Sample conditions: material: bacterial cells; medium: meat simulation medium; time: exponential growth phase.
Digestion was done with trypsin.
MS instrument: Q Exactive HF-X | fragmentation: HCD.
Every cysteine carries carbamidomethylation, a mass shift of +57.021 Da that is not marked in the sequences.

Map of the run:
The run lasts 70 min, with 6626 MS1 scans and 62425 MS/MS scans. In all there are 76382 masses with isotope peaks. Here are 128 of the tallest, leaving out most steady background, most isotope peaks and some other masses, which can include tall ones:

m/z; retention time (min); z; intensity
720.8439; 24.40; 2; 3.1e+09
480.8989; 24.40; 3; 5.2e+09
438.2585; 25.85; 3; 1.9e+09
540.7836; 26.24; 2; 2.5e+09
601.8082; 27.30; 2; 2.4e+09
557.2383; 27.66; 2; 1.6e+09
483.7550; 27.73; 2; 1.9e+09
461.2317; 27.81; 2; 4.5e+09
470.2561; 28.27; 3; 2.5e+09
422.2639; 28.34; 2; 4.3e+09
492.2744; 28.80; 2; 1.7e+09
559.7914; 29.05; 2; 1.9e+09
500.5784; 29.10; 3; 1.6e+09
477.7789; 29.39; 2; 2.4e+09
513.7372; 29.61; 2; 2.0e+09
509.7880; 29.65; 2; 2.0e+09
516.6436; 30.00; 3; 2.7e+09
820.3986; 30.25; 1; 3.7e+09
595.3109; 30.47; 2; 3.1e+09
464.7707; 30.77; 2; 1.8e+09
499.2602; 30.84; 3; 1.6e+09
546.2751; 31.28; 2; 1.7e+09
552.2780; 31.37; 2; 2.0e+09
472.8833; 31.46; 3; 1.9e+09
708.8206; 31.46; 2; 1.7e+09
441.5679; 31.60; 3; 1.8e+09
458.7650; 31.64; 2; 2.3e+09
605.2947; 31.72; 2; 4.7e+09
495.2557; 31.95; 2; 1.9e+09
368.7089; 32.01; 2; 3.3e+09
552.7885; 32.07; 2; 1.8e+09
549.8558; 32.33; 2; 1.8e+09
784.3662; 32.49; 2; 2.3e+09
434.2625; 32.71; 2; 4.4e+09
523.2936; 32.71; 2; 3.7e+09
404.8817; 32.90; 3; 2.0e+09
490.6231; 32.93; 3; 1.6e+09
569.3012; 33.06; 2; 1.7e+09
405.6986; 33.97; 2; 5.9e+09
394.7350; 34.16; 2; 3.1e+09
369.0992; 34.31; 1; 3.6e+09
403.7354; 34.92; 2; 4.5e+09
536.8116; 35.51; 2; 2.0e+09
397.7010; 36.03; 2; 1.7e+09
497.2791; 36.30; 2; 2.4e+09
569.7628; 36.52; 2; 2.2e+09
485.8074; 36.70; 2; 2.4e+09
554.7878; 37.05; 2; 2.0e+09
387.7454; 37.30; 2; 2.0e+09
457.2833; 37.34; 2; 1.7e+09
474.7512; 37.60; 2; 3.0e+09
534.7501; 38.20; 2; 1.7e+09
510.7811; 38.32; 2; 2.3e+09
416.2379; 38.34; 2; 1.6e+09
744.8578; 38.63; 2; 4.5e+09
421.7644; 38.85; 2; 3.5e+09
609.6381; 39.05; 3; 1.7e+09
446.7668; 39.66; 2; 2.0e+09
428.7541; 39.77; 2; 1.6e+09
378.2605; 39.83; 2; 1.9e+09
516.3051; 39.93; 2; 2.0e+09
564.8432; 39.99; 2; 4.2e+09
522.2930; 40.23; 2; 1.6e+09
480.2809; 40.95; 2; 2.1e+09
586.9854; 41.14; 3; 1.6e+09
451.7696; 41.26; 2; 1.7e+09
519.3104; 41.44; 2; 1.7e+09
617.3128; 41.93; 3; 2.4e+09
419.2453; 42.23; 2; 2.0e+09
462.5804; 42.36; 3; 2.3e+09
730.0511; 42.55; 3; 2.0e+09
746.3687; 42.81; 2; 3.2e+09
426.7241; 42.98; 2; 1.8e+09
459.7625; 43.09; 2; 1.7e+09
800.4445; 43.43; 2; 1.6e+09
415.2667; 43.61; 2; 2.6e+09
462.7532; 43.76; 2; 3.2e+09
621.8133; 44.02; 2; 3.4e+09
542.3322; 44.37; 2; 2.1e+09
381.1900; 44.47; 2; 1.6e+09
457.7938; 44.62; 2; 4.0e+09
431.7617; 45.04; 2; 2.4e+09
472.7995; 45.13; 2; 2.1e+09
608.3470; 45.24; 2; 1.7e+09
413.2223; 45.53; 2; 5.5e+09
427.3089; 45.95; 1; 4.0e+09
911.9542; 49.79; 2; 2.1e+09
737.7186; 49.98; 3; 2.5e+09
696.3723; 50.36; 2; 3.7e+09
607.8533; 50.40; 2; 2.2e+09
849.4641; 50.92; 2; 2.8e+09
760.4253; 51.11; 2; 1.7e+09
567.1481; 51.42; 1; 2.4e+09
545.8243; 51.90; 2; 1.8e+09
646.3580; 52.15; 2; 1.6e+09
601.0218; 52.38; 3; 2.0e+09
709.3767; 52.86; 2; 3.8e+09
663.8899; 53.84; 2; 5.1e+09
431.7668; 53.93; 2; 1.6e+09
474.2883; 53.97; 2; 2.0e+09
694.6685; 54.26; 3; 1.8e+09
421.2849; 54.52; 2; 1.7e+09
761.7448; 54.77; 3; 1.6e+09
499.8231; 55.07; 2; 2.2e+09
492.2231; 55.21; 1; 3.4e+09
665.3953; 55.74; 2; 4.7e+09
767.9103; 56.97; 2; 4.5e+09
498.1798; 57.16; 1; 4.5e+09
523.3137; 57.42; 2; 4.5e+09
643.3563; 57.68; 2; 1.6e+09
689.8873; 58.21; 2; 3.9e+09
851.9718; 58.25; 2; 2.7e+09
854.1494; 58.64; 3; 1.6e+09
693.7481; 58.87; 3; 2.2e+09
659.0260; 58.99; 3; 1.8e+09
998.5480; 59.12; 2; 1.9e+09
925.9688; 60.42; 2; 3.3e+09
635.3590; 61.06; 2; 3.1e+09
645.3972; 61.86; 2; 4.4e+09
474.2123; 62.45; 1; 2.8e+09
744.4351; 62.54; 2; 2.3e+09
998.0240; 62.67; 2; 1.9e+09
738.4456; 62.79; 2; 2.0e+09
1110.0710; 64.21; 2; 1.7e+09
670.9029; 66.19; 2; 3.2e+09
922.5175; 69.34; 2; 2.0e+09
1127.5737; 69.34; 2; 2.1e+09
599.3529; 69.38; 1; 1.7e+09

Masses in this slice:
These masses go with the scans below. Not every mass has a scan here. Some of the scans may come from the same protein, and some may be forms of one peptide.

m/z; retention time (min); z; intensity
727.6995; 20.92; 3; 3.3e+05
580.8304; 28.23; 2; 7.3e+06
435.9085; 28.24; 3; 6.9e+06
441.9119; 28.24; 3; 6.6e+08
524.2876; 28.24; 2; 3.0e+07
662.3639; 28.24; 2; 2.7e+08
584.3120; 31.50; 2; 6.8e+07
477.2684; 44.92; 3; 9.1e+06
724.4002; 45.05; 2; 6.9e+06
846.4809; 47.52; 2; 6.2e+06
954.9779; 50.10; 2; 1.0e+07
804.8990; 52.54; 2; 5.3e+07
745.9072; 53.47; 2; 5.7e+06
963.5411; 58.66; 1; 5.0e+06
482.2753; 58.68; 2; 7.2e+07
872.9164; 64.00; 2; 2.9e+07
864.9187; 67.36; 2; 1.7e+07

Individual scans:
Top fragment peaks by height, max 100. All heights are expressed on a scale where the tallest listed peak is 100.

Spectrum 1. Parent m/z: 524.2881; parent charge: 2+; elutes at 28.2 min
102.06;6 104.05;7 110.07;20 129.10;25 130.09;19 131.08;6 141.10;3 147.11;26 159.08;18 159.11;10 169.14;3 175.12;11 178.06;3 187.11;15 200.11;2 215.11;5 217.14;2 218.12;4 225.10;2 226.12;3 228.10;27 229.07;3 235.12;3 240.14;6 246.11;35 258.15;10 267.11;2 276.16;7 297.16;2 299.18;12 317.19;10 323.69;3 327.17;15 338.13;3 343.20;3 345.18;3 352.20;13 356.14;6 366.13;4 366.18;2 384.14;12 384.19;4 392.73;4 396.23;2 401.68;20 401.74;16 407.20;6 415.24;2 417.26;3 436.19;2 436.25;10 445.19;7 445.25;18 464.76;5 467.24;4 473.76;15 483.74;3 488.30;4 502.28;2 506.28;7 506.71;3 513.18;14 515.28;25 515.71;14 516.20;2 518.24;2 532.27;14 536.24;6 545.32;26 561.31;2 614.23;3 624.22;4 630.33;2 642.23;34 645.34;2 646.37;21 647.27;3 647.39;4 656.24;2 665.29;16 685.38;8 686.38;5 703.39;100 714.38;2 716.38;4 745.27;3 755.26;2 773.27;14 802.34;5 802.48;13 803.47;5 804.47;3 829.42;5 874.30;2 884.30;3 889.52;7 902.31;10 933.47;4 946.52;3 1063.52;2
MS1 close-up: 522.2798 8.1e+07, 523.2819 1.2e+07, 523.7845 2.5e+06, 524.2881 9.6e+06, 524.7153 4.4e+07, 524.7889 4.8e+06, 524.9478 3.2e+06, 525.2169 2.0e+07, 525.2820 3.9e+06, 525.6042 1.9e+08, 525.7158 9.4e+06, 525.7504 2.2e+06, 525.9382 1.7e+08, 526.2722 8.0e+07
Proposed peptide: TGSVGTGANKR
Confidence in the match: 0.99
Protein: Peptidoglycan binding domain protein (BN424_mp0035, A0A1Z5AWZ2)
Assignments:
ion	m/z
y1	175.12
y3	417.26
y4	488.30
y5	545.32
y6	646.37
y6++	323.69
y7	703.39
y7++	352.20
y8++	401.74
y9++	445.25
y10	946.52
y10++	473.76
b2	159.08
b3	246.11
b4	345.18
y7-H2O	685.38
y7-H2O++	343.20
y8-H2O++	392.73
y9-H2O++	436.25
y10-H2O++	464.76
b3-H2O	228.10
b4-H2O	327.17
b5-H2O	384.19
a2	131.08
a3	218.12
a4	317.19
precursor-H2O++	515.28
int. SV-CO	159.11
int. SV	187.11
int. VGT-H2O	240.14
int. VGT	258.15

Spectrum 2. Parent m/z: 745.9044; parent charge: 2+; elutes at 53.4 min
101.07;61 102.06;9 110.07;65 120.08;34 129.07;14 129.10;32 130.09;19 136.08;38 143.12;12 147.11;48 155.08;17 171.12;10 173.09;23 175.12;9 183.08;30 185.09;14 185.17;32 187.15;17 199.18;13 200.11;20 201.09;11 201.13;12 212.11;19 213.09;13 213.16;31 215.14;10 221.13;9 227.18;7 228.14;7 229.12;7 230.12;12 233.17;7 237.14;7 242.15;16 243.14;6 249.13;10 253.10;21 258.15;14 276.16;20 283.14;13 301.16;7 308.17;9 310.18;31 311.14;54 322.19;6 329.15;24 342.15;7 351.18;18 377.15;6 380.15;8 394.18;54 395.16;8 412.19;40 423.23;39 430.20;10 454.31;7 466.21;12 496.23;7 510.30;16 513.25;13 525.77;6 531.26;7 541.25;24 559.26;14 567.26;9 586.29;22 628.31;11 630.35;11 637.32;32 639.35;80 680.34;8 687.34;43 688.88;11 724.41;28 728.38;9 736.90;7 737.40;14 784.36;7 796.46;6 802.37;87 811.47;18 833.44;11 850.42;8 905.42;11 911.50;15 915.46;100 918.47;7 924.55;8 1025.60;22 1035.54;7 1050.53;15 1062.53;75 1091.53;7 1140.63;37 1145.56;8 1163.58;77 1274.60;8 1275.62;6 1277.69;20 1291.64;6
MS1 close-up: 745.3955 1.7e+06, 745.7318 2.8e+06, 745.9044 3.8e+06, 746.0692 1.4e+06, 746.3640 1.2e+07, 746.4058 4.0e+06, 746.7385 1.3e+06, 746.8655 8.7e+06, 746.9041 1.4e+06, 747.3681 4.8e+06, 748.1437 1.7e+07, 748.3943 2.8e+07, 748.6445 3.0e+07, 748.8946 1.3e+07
Proposed peptide: [Carbamyl]-AVHDTLSTISLYK
Confidence in the match: 0.80
Other contenders: anything else (confidence 0.20)
Protein: Peptidoglycan binding domain protein (BN424_mp0035, A0A1Z5AWZ2), if the peptide is right
Assignments:
ion	m/z
y1	147.11
y2	310.18
y4	510.30
y7	811.47
y8	924.55
y9	1025.60
y10	1140.63
y11	1277.69
y11++	639.35
y12++	688.88
b3	351.18
b4	466.21
b5	567.26
b6	680.34
y1-H2O	129.10
y1-NH3	130.09
y11-H2O++	630.35
b8-H2O	850.42
b10-H2O	1050.53
b10-H2O++	525.77
precursor-H2O++	736.90
precursor-NH3++	737.40
Imm-H	110.07
Imm-Y	136.08

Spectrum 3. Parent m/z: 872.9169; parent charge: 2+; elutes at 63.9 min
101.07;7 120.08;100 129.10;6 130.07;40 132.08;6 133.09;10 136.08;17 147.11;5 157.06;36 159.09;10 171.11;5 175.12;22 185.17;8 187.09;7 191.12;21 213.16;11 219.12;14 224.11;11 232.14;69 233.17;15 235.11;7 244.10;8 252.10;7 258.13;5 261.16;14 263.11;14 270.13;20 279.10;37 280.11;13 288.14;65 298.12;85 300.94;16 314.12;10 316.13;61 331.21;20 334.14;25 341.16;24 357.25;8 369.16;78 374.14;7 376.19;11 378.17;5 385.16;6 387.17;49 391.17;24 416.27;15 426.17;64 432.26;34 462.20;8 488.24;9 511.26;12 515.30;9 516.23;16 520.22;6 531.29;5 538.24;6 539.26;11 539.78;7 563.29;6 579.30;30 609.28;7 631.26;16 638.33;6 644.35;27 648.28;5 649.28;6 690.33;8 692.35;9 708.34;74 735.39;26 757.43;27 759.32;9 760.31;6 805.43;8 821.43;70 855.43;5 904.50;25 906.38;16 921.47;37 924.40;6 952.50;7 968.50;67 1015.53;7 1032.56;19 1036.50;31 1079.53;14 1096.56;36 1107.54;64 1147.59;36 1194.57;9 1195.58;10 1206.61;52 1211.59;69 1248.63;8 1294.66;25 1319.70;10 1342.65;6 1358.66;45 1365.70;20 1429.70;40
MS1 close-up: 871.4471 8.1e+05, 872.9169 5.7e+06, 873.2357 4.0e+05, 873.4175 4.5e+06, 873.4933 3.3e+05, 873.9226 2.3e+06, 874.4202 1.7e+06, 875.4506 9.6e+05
Proposed peptide: EWAFDQFIEM[Oxidation]TVGR
Confidence in the match: 0.99
Protein: Peptidoglycan binding domain protein (BN424_mp0035, A0A1Z5AWZ2)
Assignments:
ion	m/z
y1	175.12
y2	232.14
y3	331.21
y4	432.26
y5	579.30
y6	708.34
y7	821.43
y8	968.50
y9	1096.56
y10	1211.59
y11	1358.66
y12	1429.70
b2	316.13
b3	387.17
b5	649.28
b7	924.40
y5-CH4SO	515.30
y6-CH4SO	644.35
y6-H2O	690.33
y7-CH4SO	757.43
y8-CH4SO	904.50
y9-CH4SO	1032.56
y9-NH3	1079.53
y9-H2O++	539.78
y10-CH4SO	1147.59
y10-NH3	1194.57
y11-CH4SO	1294.66
y12-CH4SO	1365.70
b2-H2O	298.12
b3-H2O	369.16
b4-H2O	516.23
b5-H2O	631.26
b6-H2O	759.32
b6-NH3	760.31
b7-H2O	906.38
a2	288.14
int. AF-CO	191.12
int. AF	219.12
int. FI-CO	233.17
int. FD-CO	235.11
int. DQ	244.10
int. WA	258.13
int. FI	261.16
int. FD	263.11
int. AFD	334.14
int. FDQ	391.17
int. AFDQ	462.20
int. WAFD	520.22
int. FDQF	538.24
Imm-Q	101.07
Imm-F	120.08
Imm-W	159.09
y10-NH3 iso1	1195.58
Probable co-eluting peptide: YDFIVADWGFDQLR/2 at m/z 872.93, with b2 279.10, y3 416.27, b3 426.17, y4 531.29, b4 539.26, b5 638.33, y6 735.39, y7 921.47, y8 1036.50, y9 1107.54, y10 1206.61, y11 1319.70

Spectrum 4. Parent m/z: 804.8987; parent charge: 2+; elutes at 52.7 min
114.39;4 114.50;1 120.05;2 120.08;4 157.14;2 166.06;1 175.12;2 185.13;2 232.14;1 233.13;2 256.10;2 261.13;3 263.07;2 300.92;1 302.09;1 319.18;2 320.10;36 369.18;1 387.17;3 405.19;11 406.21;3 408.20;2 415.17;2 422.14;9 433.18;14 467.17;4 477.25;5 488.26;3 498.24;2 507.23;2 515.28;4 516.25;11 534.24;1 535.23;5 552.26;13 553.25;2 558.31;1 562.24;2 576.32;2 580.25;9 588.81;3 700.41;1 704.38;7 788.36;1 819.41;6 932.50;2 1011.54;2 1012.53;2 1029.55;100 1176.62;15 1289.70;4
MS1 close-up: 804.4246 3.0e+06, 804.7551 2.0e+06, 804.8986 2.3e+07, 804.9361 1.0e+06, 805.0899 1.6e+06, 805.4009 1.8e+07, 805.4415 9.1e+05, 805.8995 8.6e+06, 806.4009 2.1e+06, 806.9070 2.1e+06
Proposed peptide: GDM[Oxidation]LFPIDQVASSGR
Confidence in the match: 0.99
Protein: Peptidoglycan binding domain protein (BN424_mp0035, A0A1Z5AWZ2)
Assignments:
ion	m/z
y1	175.12
y2	232.14
y3	319.18
y4	406.21
y5	477.25
y6	576.32
y7	704.38
y8	819.41
y9	932.50
y10	1029.55
y10++	515.28
y11	1176.62
y11++	588.81
y12	1289.70
b3	320.10
b4	433.18
b5	580.25
y6-H2O	558.31
y10-H2O	1011.54
y10-NH3	1012.53
b3-CH4SO	256.10
b3-H2O	302.09
b4-CH4SO	369.18
b4-H2O	415.17
b5-CH4SO	516.25
b5-H2O	562.24
a4	405.19
a5	552.26
int. M[Oxidation]L-CO	233.13
int. M[Oxidation]L	261.13
int. DM[Oxidation]	263.07
int. M[Oxidation]LF	408.20
Imm-F	120.08

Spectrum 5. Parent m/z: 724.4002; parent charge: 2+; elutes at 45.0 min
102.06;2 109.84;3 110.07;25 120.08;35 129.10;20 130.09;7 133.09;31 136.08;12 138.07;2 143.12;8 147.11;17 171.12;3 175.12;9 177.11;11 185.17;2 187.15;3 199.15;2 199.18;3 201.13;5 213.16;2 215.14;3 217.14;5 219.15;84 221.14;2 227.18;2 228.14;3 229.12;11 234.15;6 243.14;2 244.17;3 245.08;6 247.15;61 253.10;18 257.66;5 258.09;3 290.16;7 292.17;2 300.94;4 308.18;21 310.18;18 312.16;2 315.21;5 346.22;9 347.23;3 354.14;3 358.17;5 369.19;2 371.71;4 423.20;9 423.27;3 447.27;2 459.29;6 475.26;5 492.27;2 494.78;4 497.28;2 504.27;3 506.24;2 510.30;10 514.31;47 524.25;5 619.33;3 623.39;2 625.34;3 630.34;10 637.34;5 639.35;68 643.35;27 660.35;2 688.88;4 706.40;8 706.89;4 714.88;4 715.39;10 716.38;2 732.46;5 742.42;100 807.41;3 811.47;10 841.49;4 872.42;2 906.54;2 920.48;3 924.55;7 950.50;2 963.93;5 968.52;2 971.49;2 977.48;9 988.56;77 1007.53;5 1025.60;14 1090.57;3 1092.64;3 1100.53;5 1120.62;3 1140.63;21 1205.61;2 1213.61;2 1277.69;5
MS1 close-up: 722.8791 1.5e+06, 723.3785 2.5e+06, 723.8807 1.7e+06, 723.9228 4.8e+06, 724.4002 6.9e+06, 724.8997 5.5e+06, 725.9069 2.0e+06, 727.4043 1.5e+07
Proposed peptide: AVHDTLSTISLYK
Confidence in the match: 0.99
Protein: Peptidoglycan binding domain protein (BN424_mp0035, A0A1Z5AWZ2)
Assignments:
ion	m/z
y1	147.11
y2	310.18
y3	423.27
y4	510.30
y5	623.39
y7	811.47
y8	924.55
y9	1025.60
y10	1140.63
y11	1277.69
y11++	639.35
y12++	688.88
b2	171.12
b3	308.18
b4	423.20
b5	524.25
b6	637.34
y1-H2O	129.10
y1-NH3	130.09
y2-H2O	292.17
y8-H2O	906.54
y11-H2O++	630.34
b3-H2O	290.16
b5-H2O	506.24
b6-H2O	619.33
b8-H2O	807.41
b10-H2O	1007.53
b10-H2O++	504.27
b11-H2O	1120.62
a2	143.12
int. HDT	354.14
Imm-H	110.07
Imm-Y	136.08

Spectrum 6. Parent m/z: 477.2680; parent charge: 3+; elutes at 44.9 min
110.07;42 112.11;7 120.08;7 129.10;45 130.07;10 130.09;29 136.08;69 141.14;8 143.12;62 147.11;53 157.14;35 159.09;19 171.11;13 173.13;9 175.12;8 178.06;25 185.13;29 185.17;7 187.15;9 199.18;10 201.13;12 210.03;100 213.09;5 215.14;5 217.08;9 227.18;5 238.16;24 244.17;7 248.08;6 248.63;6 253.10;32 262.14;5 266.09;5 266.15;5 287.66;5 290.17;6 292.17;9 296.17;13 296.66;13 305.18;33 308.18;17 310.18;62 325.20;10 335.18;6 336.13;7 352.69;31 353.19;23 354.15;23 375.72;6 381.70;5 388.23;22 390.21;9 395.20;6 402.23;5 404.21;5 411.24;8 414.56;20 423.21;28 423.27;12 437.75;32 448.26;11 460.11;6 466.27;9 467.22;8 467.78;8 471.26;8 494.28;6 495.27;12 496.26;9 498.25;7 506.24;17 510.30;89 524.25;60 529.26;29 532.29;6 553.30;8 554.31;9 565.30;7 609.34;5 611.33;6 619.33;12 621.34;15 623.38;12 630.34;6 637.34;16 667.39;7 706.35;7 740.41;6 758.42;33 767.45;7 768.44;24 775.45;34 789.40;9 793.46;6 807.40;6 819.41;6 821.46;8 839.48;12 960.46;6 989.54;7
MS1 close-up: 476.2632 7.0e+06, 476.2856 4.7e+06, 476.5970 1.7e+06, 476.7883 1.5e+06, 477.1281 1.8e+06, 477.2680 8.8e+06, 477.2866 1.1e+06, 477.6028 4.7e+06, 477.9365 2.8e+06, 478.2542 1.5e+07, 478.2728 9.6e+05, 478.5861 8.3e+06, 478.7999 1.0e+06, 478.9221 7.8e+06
Against scan 5, this peptide measures about 18.00 Da lighter. The peaks in common include that scan's b4, b5, b6, y1, y2, y3, y4 and y5. Moved by the same mass, divided by the ion's charge: scan 5's y7 to 793.46, y11++ to 630.34.
Proposed peptide: AVHDTLST[Dehydrated]ISLYK
Confidence in the match: 0.50
Other contenders: AVHDTLS[Dehydrated]TISLYK (confidence 0.40)
Protein: Peptidoglycan binding domain protein (BN424_mp0035, A0A1Z5AWZ2)
Assignments, assuming the first:
ion	m/z
y1	147.11
y2	310.18
y3	423.27
y4	510.30
y5	623.38
y7	793.46
y11++	630.34
b2	171.11
b3	308.18
b4	423.21
b5	524.25
b6	637.34
b8++	404.21
y1-H2O	129.10
y1-NH3	130.09
y2-H2O	292.17
y7-H2O	775.45
y7-H2O++	388.23
y10-NH3++	553.30
y11-H2O++	621.34
b3-H2O	290.17
b5-H2O	506.24
b6-H2O	619.33
b8-H2O	789.40
b8-H2O++	395.20
a2	143.12
a6	609.34
precursor-H2O+++	471.26
int. LS-CO	173.13
int. TL-CO	187.15
int. LS	201.13
int. TL	215.14
int. DT	217.08
int. HD	253.10
int. HDT-H2O	336.13
int. HDT	354.15
Imm-H	110.07
Imm-Y	136.08

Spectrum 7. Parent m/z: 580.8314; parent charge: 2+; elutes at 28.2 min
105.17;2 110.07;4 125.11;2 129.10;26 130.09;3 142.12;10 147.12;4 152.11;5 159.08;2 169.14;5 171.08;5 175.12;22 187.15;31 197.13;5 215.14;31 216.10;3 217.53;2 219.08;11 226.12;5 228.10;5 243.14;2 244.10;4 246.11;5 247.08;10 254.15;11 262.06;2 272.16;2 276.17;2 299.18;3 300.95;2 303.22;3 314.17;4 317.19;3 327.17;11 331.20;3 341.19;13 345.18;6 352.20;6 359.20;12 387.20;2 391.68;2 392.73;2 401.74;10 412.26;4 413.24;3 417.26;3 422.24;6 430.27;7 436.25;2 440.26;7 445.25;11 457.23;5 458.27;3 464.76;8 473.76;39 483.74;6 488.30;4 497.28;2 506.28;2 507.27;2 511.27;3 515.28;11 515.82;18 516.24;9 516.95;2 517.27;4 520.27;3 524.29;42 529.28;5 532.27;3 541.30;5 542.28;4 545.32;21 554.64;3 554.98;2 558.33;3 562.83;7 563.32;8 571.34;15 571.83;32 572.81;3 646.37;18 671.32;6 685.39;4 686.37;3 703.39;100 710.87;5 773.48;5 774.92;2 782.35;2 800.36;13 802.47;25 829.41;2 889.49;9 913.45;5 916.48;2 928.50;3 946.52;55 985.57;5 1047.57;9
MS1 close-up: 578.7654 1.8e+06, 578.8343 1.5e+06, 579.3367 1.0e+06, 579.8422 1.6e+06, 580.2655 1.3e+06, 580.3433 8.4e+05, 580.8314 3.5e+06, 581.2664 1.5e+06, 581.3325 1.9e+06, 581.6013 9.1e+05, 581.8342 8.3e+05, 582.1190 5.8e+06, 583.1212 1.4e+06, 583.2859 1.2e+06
Against scan 1, this peptide measures about 113.09 Da heavier. The two peak together, so the shorter may have broken off the longer in the ion source. Recurring here: that scan's y5, y6, y7, y7++, y8++, y9++, y10 and y10++. Moved by the same mass: that scan's b2 to 272.16 (b3 here), b3 to 359.20 (b4 here), b4 to 458.27 (b5 here).
Proposed peptide: LTGSVGTGANKR
Confidence in the match: 0.99
Protein: Peptidoglycan binding domain protein (BN424_mp0035, A0A1Z5AWZ2)
Assignments:
ion	m/z
y1	175.12
y2	303.22
y3	417.26
y4	488.30
y5	545.32
y6	646.37
y7	703.39
y7++	352.20
y8	802.47
y8++	401.74
y9	889.49
y9++	445.25
y10	946.52
y10++	473.76
y11	1047.57
y11++	524.29
b2	215.14
b3	272.16
b4	359.20
b5	458.27
y7-H2O	685.39
y7-NH3	686.37
y8-H2O++	392.73
y9-H2O++	436.25
y10-H2O++	464.76
b2-H2O	197.13
b3-H2O	254.15
b4-H2O	341.19
b5-H2O	440.26
b6-H2O	497.28
a2	187.15
a4	331.20
a5	430.27
precursor-H2O++	571.83
int. TG	159.08
int. GTG	216.10
int. TGS-H2O	228.10
int. TGS	246.11
int. TGSV	345.18

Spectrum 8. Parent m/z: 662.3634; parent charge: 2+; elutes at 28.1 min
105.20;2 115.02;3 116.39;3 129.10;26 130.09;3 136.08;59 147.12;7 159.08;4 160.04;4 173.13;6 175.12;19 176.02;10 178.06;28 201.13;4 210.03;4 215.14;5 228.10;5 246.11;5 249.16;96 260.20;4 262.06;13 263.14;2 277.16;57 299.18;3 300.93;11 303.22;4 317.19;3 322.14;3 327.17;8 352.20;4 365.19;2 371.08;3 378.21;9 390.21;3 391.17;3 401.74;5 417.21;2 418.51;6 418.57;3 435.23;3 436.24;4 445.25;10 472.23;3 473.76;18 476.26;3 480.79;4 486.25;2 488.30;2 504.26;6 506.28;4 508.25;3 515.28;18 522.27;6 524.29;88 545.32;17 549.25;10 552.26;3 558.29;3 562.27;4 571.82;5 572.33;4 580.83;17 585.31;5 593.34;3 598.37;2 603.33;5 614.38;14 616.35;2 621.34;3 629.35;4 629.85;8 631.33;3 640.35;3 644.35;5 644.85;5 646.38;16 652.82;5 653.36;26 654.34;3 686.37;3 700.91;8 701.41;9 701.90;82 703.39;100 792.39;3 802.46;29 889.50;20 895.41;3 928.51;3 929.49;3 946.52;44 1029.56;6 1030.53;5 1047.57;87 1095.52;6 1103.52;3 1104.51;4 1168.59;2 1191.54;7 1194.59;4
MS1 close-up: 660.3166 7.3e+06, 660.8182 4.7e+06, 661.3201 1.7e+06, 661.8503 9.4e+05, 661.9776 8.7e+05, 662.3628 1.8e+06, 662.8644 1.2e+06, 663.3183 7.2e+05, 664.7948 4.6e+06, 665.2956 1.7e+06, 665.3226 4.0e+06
Relative to scan 7, the neutral mass is about 163.06 Da heavier. The two peak together, so the shorter may have broken off the longer in the ion source. Recurring here: scan 7's y8, y8++, y9, y9++, y10, y10++, y11 and y11++. Shifted by that mass: scan 7's b2 to 378.21 (b3 here), b3 to 435.23 (b4 here), b5 to 621.34 (b6 here).
Proposed peptide: YLTGSVGTGANKR
Confidence in the match: 0.99
Protein: Peptidoglycan binding domain protein (BN424_mp0035, A0A1Z5AWZ2)
Assignments:
ion	m/z
y1	175.12
y2	303.22
y4	488.30
y5	545.32
y6	646.38
y7	703.39
y7++	352.20
y8	802.46
y8++	401.74
y9	889.50
y9++	445.25
y10	946.52
y10++	473.76
y11	1047.57
y11++	524.29
y12++	580.83
b2	277.16
b3	378.21
b4	435.23
b6	621.34
y7-NH3	686.37
y10-H2O	928.51
y10-NH3	929.49
y11-H2O	1029.56
y11-NH3	1030.53
y11-H2O++	515.28
y12-H2O++	571.82
b5-H2O	504.26
b6-H2O	603.33
a2	249.16
a6	593.34
precursor-H2O++	653.36
int. TG	159.08
int. LT	215.14
int. TGS-H2O	228.10
int. TGS	246.11
Imm-Y	136.08

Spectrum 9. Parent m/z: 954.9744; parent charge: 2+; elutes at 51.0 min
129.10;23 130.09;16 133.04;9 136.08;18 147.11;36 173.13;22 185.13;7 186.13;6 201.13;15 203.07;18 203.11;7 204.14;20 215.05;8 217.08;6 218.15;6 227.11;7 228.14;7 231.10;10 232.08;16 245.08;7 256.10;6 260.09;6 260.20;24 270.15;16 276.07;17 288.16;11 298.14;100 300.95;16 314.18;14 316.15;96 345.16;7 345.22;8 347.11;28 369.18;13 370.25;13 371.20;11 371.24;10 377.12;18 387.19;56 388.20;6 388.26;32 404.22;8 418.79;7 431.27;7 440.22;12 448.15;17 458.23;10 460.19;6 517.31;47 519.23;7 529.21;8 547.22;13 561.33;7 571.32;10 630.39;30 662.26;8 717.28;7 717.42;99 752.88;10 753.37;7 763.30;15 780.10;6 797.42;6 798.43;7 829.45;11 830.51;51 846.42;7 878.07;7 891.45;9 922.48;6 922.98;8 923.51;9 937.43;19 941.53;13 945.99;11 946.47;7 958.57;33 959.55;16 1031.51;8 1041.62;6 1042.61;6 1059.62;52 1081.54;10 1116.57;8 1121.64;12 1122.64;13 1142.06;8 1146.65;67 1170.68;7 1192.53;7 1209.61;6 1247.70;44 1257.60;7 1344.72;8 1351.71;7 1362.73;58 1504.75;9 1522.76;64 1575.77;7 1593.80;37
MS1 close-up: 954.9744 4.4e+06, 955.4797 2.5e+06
Proposed peptide: DSIACDTSTQLSLEQIK
Confidence in the match: 0.99
Protein: Peptidoglycan binding domain protein (BN424_mp0035, A0A1Z5AWZ2)
Assignments:
ion	m/z
y1	147.11
y2	260.20
y3	388.26
y4	517.31
y5	630.39
y6	717.42
y7	830.51
y8	958.57
y9	1059.62
y10	1146.65
y11	1247.70
y12	1362.73
y13	1522.76
y14	1593.80
b2	203.07
b3	316.15
b4	387.19
b5	547.22
b6	662.26
b7	763.30
b11	1192.53
y1-H2O	129.10
y1-NH3	130.09
y3-H2O	370.25
y3-NH3	371.24
y8-NH3	941.53
y9-H2O	1041.62
y12-H2O	1344.72
y13-H2O	1504.75
y13-H2O++	752.88
y13-NH3++	753.37
b3-H2O	298.14
b4-H2O	369.18
b5-H2O	529.21
a3	288.16
a5	519.23
precursor-NH3++	946.47
int. SI-CO	173.13
int. IA	185.13
int. SI	201.13
int. DT	217.08
int. AC	232.08
int. CD	276.07
int. IAC	345.16
int. ACD	347.11
int. LEQ	371.20
int. CDT	377.12
int. ACDT	448.15
int. SLEQ	458.23
int. IACD	460.19
Imm-C(cam)	133.04
y9-H2O iso1	1042.61

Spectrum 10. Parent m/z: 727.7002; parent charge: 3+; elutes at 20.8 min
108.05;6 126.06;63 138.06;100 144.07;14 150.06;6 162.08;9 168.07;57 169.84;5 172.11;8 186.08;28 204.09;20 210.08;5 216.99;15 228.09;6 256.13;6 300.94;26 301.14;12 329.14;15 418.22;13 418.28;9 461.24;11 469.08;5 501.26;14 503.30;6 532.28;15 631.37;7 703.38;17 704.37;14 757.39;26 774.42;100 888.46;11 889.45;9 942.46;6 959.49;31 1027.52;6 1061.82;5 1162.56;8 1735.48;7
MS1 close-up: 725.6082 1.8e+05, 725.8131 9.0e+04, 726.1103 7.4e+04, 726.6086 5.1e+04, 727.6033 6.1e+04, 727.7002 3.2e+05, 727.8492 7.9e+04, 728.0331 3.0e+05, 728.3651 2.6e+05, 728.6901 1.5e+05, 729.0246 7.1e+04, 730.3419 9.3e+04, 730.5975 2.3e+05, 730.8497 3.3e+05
Proposed peptide: no reliable match

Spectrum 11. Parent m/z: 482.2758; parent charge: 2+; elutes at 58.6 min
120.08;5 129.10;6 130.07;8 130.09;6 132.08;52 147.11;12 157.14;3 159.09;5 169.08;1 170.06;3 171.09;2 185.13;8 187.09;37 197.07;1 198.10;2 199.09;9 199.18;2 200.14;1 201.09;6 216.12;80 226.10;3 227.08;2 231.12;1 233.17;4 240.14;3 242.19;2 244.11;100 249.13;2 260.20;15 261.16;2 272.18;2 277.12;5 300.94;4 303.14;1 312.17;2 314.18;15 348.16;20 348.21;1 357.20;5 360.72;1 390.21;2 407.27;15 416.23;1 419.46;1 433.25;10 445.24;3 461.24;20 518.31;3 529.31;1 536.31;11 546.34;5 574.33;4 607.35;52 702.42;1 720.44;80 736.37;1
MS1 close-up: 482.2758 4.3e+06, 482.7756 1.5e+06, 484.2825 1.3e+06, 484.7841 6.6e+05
Proposed peptide: GWLAEFIK
Confidence in the match: 0.99
Protein: NAD-dependent epimerase/dehydratase family protein (RAK27_08185, A0AAW9JVI7)
Assignments:
ion	m/z
y1	147.11
y2	260.20
y3	407.27
y4	536.31
y5	607.35
y6	720.44
y6++	360.72
b2	244.11
b3	357.20
y1-H2O	129.10
y1-NH3	130.09
y2-H2O	242.19
y4-H2O	518.31
y6-H2O	702.42
b2-H2O	226.10
a2	216.12
int. LA-CO	157.14
int. LA	185.13
int. AE	201.09
int. FI-CO	233.17
int. EF-CO	249.13
int. FI	261.16
int. EF	277.12
int. LAE	314.18
int. AEF	348.16
int. EFI	390.21
int. LAEF	461.24
Imm-F	120.08
Imm-W	159.09

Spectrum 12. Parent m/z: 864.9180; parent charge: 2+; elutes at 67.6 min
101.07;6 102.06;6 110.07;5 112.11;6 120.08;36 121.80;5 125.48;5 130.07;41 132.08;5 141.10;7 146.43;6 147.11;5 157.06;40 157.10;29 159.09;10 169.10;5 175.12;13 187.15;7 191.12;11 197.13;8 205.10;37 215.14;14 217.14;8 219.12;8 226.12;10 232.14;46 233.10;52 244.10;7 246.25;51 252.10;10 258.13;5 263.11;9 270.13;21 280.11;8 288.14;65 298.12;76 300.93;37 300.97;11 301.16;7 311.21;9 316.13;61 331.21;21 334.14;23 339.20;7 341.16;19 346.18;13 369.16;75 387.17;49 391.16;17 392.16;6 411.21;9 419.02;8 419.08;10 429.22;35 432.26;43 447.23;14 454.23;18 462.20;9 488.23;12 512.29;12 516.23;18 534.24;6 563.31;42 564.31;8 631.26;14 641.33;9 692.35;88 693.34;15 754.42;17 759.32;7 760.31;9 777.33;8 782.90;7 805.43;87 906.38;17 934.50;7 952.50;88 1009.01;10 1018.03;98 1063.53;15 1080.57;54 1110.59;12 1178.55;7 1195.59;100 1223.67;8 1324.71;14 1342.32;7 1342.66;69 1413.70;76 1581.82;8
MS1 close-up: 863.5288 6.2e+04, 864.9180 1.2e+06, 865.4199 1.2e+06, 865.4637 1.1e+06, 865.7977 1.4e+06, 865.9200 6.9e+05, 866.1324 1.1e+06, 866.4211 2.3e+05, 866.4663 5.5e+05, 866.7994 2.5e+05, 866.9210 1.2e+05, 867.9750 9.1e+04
Relative to scan 3, this peptide measures about 16.00 Da lighter. The peaks in common include that scan's b2, b3, y1, y2, y3 and y4. Moved by the same mass: that scan's y5 to 563.31, y6 to 692.35, y7 to 805.43, y8 to 952.50, y9 to 1080.57.
Proposed peptide: EWAFDQFIEMTVGR
Confidence in the match: 0.99
Protein: Peptidoglycan binding domain protein (BN424_mp0035, A0A1Z5AWZ2)
Assignments:
ion	m/z
y1	175.12
y2	232.14
y3	331.21
y4	432.26
y5	563.31
y6	692.35
y7	805.43
y8	952.50
y9	1080.57
y10	1195.59
y11	1342.66
y12	1413.70
b2	316.13
b3	387.17
b4	534.24
b6	777.33
y8-H2O	934.50
b2-H2O	298.12
b3-H2O	369.16
b4-H2O	516.23
b5-H2O	631.26
b6-H2O	759.32
b6-NH3	760.31
b7-H2O	906.38
a1	102.06
a2	288.14
int. VG	157.10
int. AF-CO	191.12
int. MT-CO	205.10
int. AF	219.12
int. MT	233.10
int. DQ	244.10
int. WA	258.13
int. FD	263.11
int. AFD	334.14
int. FDQ	391.16
int. AFDQ	462.20
Imm-Q	101.07
Imm-F	120.08
Imm-W	159.09

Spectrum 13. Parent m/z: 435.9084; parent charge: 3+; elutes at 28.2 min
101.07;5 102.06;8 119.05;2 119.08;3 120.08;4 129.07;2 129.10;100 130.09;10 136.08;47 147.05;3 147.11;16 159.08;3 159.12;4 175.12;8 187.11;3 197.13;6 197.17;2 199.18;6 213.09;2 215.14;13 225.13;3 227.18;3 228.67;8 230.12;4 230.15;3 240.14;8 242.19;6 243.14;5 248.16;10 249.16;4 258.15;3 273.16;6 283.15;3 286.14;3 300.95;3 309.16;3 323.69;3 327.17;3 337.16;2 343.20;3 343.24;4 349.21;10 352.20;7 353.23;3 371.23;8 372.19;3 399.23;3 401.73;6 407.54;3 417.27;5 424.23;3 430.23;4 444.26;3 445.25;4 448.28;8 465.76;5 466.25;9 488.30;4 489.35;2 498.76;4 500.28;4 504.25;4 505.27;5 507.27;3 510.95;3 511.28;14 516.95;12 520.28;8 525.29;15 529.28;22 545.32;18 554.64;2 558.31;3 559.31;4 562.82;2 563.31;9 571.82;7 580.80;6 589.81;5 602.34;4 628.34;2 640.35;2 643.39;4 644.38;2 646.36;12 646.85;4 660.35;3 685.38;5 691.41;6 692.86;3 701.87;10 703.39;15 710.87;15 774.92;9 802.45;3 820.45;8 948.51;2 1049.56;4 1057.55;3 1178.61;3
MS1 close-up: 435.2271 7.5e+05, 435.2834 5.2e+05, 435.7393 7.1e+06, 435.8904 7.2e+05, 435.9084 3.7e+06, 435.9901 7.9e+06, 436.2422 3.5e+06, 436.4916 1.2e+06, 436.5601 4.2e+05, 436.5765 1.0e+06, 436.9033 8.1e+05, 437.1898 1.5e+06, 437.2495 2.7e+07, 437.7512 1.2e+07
Relative to scan 8, this peptide measures about 18.01 Da lighter. Shared peaks include scan 8's y1, y4, y5, y7, y7++, y8, y8++ and y9++. Shifted by that mass, divided by the ion's charge: scan 8's y12++ to 571.82.
Proposed peptide: YLT[Dehydrated]GSVGTGANKR
Confidence in the match: 0.80
Other contenders: YLTGS[Dehydrated]VGTGANKR (confidence 0.10); anything else (confidence 0.10)
Protein: Peptidoglycan binding domain protein (BN424_mp0035, A0A1Z5AWZ2)
Assignments, assuming the first:
ion	m/z
y1	175.12
y3	417.27
y4	488.30
y5	545.32
y5++	273.16
y6	646.36
y6++	323.69
y7	703.39
y7++	352.20
y8	802.45
y8++	401.73
y9++	445.25
y12++	571.82
b5	504.25
b7	660.35
y7-H2O	685.38
y7-H2O++	343.20
y12-H2O++	562.82
y12-NH3++	563.31
a2	249.16
precursor-NH3+++	430.23
int. TGA	230.12
int. VGT-H2O	240.14
int. VGT	258.15
int. T[Dehydrated]GSV	327.17
Imm-Y	136.08

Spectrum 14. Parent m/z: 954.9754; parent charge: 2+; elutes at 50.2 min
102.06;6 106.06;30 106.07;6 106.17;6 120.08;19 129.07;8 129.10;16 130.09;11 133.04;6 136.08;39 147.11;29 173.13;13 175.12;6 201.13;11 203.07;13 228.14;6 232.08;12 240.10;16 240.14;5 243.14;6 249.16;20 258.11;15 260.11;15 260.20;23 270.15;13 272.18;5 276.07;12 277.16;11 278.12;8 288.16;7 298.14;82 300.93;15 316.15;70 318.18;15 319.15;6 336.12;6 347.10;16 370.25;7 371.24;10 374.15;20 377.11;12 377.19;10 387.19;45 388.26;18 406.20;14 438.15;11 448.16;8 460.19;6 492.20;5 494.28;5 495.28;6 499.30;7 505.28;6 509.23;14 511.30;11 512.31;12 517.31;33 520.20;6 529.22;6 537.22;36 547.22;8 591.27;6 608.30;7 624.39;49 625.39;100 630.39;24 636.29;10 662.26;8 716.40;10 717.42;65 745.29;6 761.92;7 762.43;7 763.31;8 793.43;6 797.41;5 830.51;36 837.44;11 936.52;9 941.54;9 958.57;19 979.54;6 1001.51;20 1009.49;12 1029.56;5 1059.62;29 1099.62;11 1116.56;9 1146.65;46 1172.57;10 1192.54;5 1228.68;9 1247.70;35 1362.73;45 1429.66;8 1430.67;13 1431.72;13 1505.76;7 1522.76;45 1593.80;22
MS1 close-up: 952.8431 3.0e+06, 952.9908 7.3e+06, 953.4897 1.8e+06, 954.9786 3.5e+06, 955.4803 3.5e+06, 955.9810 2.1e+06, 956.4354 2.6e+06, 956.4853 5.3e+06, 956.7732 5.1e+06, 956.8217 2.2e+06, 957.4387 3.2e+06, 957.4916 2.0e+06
Same precursor as scan 9. The peaks in common include scan 9's y7, y8, y9, y10, y11, y12, y13 and y14.
Proposed peptide: DSIACDTSTQLSLEQIK
Confidence in the match: 0.99
Protein: Peptidoglycan binding domain protein (BN424_mp0035, A0A1Z5AWZ2)
Assignments:
ion	m/z
y1	147.11
y2	260.20
y3	388.26
y4	517.31
y5	630.39
y6	717.42
y7	830.51
y8	958.57
y9	1059.62
y10	1146.65
y11	1247.70
y12	1362.73
y13	1522.76
y14	1593.80
y14++	797.41
b2	203.07
b3	316.15
b4	387.19
b5	547.22
b6	662.26
b7	763.31
b11	1192.54
y1-H2O	129.10
y1-NH3	130.09
y3-H2O	370.25
y3-NH3	371.24
y4-H2O	499.30
y8-NH3	941.54
b3-H2O	298.14
b5-H2O	529.22
b7-H2O	745.29
a3	288.16
int. SI-CO	173.13
int. SI	201.13
int. AC	232.08
int. EQ-H2O	240.10
int. LE	243.14
int. EQ	258.11
int. CD	276.07
int. ACD	347.10
int. CDT	377.11
int. ACDT	448.16
int. IACD	460.19
Imm-E	102.06
Imm-C(cam)	133.04

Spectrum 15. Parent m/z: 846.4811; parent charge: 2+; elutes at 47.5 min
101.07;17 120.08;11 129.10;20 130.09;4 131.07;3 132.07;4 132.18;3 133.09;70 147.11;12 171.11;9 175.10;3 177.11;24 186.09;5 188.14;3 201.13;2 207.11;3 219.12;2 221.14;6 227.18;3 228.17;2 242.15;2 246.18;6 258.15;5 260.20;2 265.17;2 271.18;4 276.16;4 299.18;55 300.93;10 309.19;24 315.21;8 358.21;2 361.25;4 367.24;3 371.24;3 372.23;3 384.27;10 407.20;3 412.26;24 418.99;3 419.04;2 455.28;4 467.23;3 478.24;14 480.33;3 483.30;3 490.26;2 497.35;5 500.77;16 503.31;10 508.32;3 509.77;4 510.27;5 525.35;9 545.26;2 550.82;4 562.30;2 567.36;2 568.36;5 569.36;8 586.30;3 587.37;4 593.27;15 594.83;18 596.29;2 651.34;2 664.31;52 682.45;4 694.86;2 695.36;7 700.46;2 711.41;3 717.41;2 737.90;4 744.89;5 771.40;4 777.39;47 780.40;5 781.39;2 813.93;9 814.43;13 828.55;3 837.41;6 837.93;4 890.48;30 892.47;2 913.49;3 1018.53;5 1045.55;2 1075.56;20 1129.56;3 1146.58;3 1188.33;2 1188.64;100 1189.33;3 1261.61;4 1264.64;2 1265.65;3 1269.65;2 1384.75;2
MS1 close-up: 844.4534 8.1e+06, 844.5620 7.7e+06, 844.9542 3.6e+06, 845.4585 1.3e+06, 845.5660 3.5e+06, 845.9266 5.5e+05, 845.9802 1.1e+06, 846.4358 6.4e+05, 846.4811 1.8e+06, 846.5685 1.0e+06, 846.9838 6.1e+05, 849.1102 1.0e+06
Proposed peptide: none found

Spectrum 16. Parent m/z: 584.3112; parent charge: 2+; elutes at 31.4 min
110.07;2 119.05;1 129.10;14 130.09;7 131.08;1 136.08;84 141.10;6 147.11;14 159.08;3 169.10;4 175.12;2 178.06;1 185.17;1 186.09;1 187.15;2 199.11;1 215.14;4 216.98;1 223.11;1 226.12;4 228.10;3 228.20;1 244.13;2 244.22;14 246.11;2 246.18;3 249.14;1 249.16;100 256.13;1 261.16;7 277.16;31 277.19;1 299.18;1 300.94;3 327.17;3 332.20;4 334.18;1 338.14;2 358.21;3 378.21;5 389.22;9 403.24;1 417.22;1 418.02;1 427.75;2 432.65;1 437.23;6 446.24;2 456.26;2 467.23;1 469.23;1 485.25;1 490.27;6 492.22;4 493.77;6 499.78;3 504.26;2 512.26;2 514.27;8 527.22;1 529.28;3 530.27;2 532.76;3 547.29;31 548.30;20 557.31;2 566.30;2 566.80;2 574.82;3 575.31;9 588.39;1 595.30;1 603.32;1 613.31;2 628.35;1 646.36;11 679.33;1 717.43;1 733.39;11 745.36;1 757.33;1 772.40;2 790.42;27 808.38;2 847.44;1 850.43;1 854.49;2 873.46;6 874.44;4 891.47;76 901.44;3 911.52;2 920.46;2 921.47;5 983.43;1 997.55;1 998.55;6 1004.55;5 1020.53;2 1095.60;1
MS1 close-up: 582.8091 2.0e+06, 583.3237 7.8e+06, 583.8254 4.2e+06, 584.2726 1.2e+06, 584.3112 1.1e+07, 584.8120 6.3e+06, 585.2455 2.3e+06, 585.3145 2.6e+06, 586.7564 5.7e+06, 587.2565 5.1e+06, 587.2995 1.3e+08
Relative to scan 8, the neutral mass is about 156.10 Da lighter. Shared peaks include that scan's b2 and b3. Shifted by that mass: scan 8's y2 to 147.11 (y1 here), y4 to 332.20 (y3 here), y5 to 389.22 (y4 here), y6 to 490.27 (y5 here), y7 to 547.29 (y6 here).
Proposed peptide: YLTGSVGTGANK
Confidence in the match: 0.99
Protein: Peptidoglycan binding domain protein (BN424_mp0035, A0A1Z5AWZ2)
Assignments:
ion	m/z
y1	147.11
y2	261.16
y3	332.20
y4	389.22
y5	490.27
y6	547.29
y7	646.36
y8	733.39
y9	790.42
y10	891.47
y10++	446.24
y11	1004.55
b2	277.16
b3	378.21
y1-H2O	129.10
y1-NH3	130.09
y2-NH3	244.13
y6-H2O	529.28
y7-H2O	628.35
y9-H2O	772.40
y10-H2O	873.46
y10-NH3	874.44
y10-H2O++	437.23
y11-H2O++	493.77
b4-H2O	417.22
b5-H2O	504.26
b6-H2O	603.32
a2	249.16
int. TG-CO	131.08
int. TG	159.08
int. AN	186.09
int. LT-CO	187.15
int. LT	215.14
int. TGS-H2O	228.10
int. TGS	246.11
Imm-Y	136.08

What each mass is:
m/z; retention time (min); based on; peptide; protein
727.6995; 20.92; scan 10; unknown; -
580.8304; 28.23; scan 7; LTGSVGTGANKR; Peptidoglycan binding domain protein (A0A1Z5AWZ2)
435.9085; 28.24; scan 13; YLT[Dehydrated]GSVGTGANKR (site uncertain); Peptidoglycan binding domain protein (A0A1Z5AWZ2)
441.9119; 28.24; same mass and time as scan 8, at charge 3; YLTGSVGTGANKR; Peptidoglycan binding domain protein (A0A1Z5AWZ2)
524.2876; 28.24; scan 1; TGSVGTGANKR; Peptidoglycan binding domain protein (A0A1Z5AWZ2)
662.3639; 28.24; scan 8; YLTGSVGTGANKR; Peptidoglycan binding domain protein (A0A1Z5AWZ2)
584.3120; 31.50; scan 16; YLTGSVGTGANK; Peptidoglycan binding domain protein (A0A1Z5AWZ2)
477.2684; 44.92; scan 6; AVHDTLST[Dehydrated]ISLYK (site uncertain); Peptidoglycan binding domain protein (A0A1Z5AWZ2)
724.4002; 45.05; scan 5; AVHDTLSTISLYK; Peptidoglycan binding domain protein (A0A1Z5AWZ2)
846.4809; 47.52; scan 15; unknown; -
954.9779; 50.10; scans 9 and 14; DSIACDTSTQLSLEQIK; Peptidoglycan binding domain protein (A0A1Z5AWZ2)
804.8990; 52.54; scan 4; GDM[Oxidation]LFPIDQVASSGR; Peptidoglycan binding domain protein (A0A1Z5AWZ2)
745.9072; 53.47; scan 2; [Carbamyl]-AVHDTLSTISLYK (uncertain); Peptidoglycan binding domain protein (A0A1Z5AWZ2), if the peptide is right
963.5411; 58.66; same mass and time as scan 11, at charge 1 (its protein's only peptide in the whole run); GWLAEFIK; NAD-dependent epimerase/dehydratase family protein (A0AAW9JVI7) (rests on one peptide)
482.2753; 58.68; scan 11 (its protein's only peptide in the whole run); GWLAEFIK; NAD-dependent epimerase/dehydratase family protein (A0AAW9JVI7) (rests on one peptide)
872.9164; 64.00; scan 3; EWAFDQFIEM[Oxidation]TVGR; Peptidoglycan binding domain protein (A0A1Z5AWZ2)
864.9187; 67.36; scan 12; EWAFDQFIEMTVGR; Peptidoglycan binding domain protein (A0A1Z5AWZ2)

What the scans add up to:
- Scans 1, 3, 4, 5, 6, 7, 8, 9, 12, 13, 14 and 16: 8 peptides of Peptidoglycan binding domain protein (BN424_mp0035, A0A1Z5AWZ2). These scans cover residues 28-44, 57-69, 152-164 and 206-234 of its 471 residues. Scan 2 may belong here too.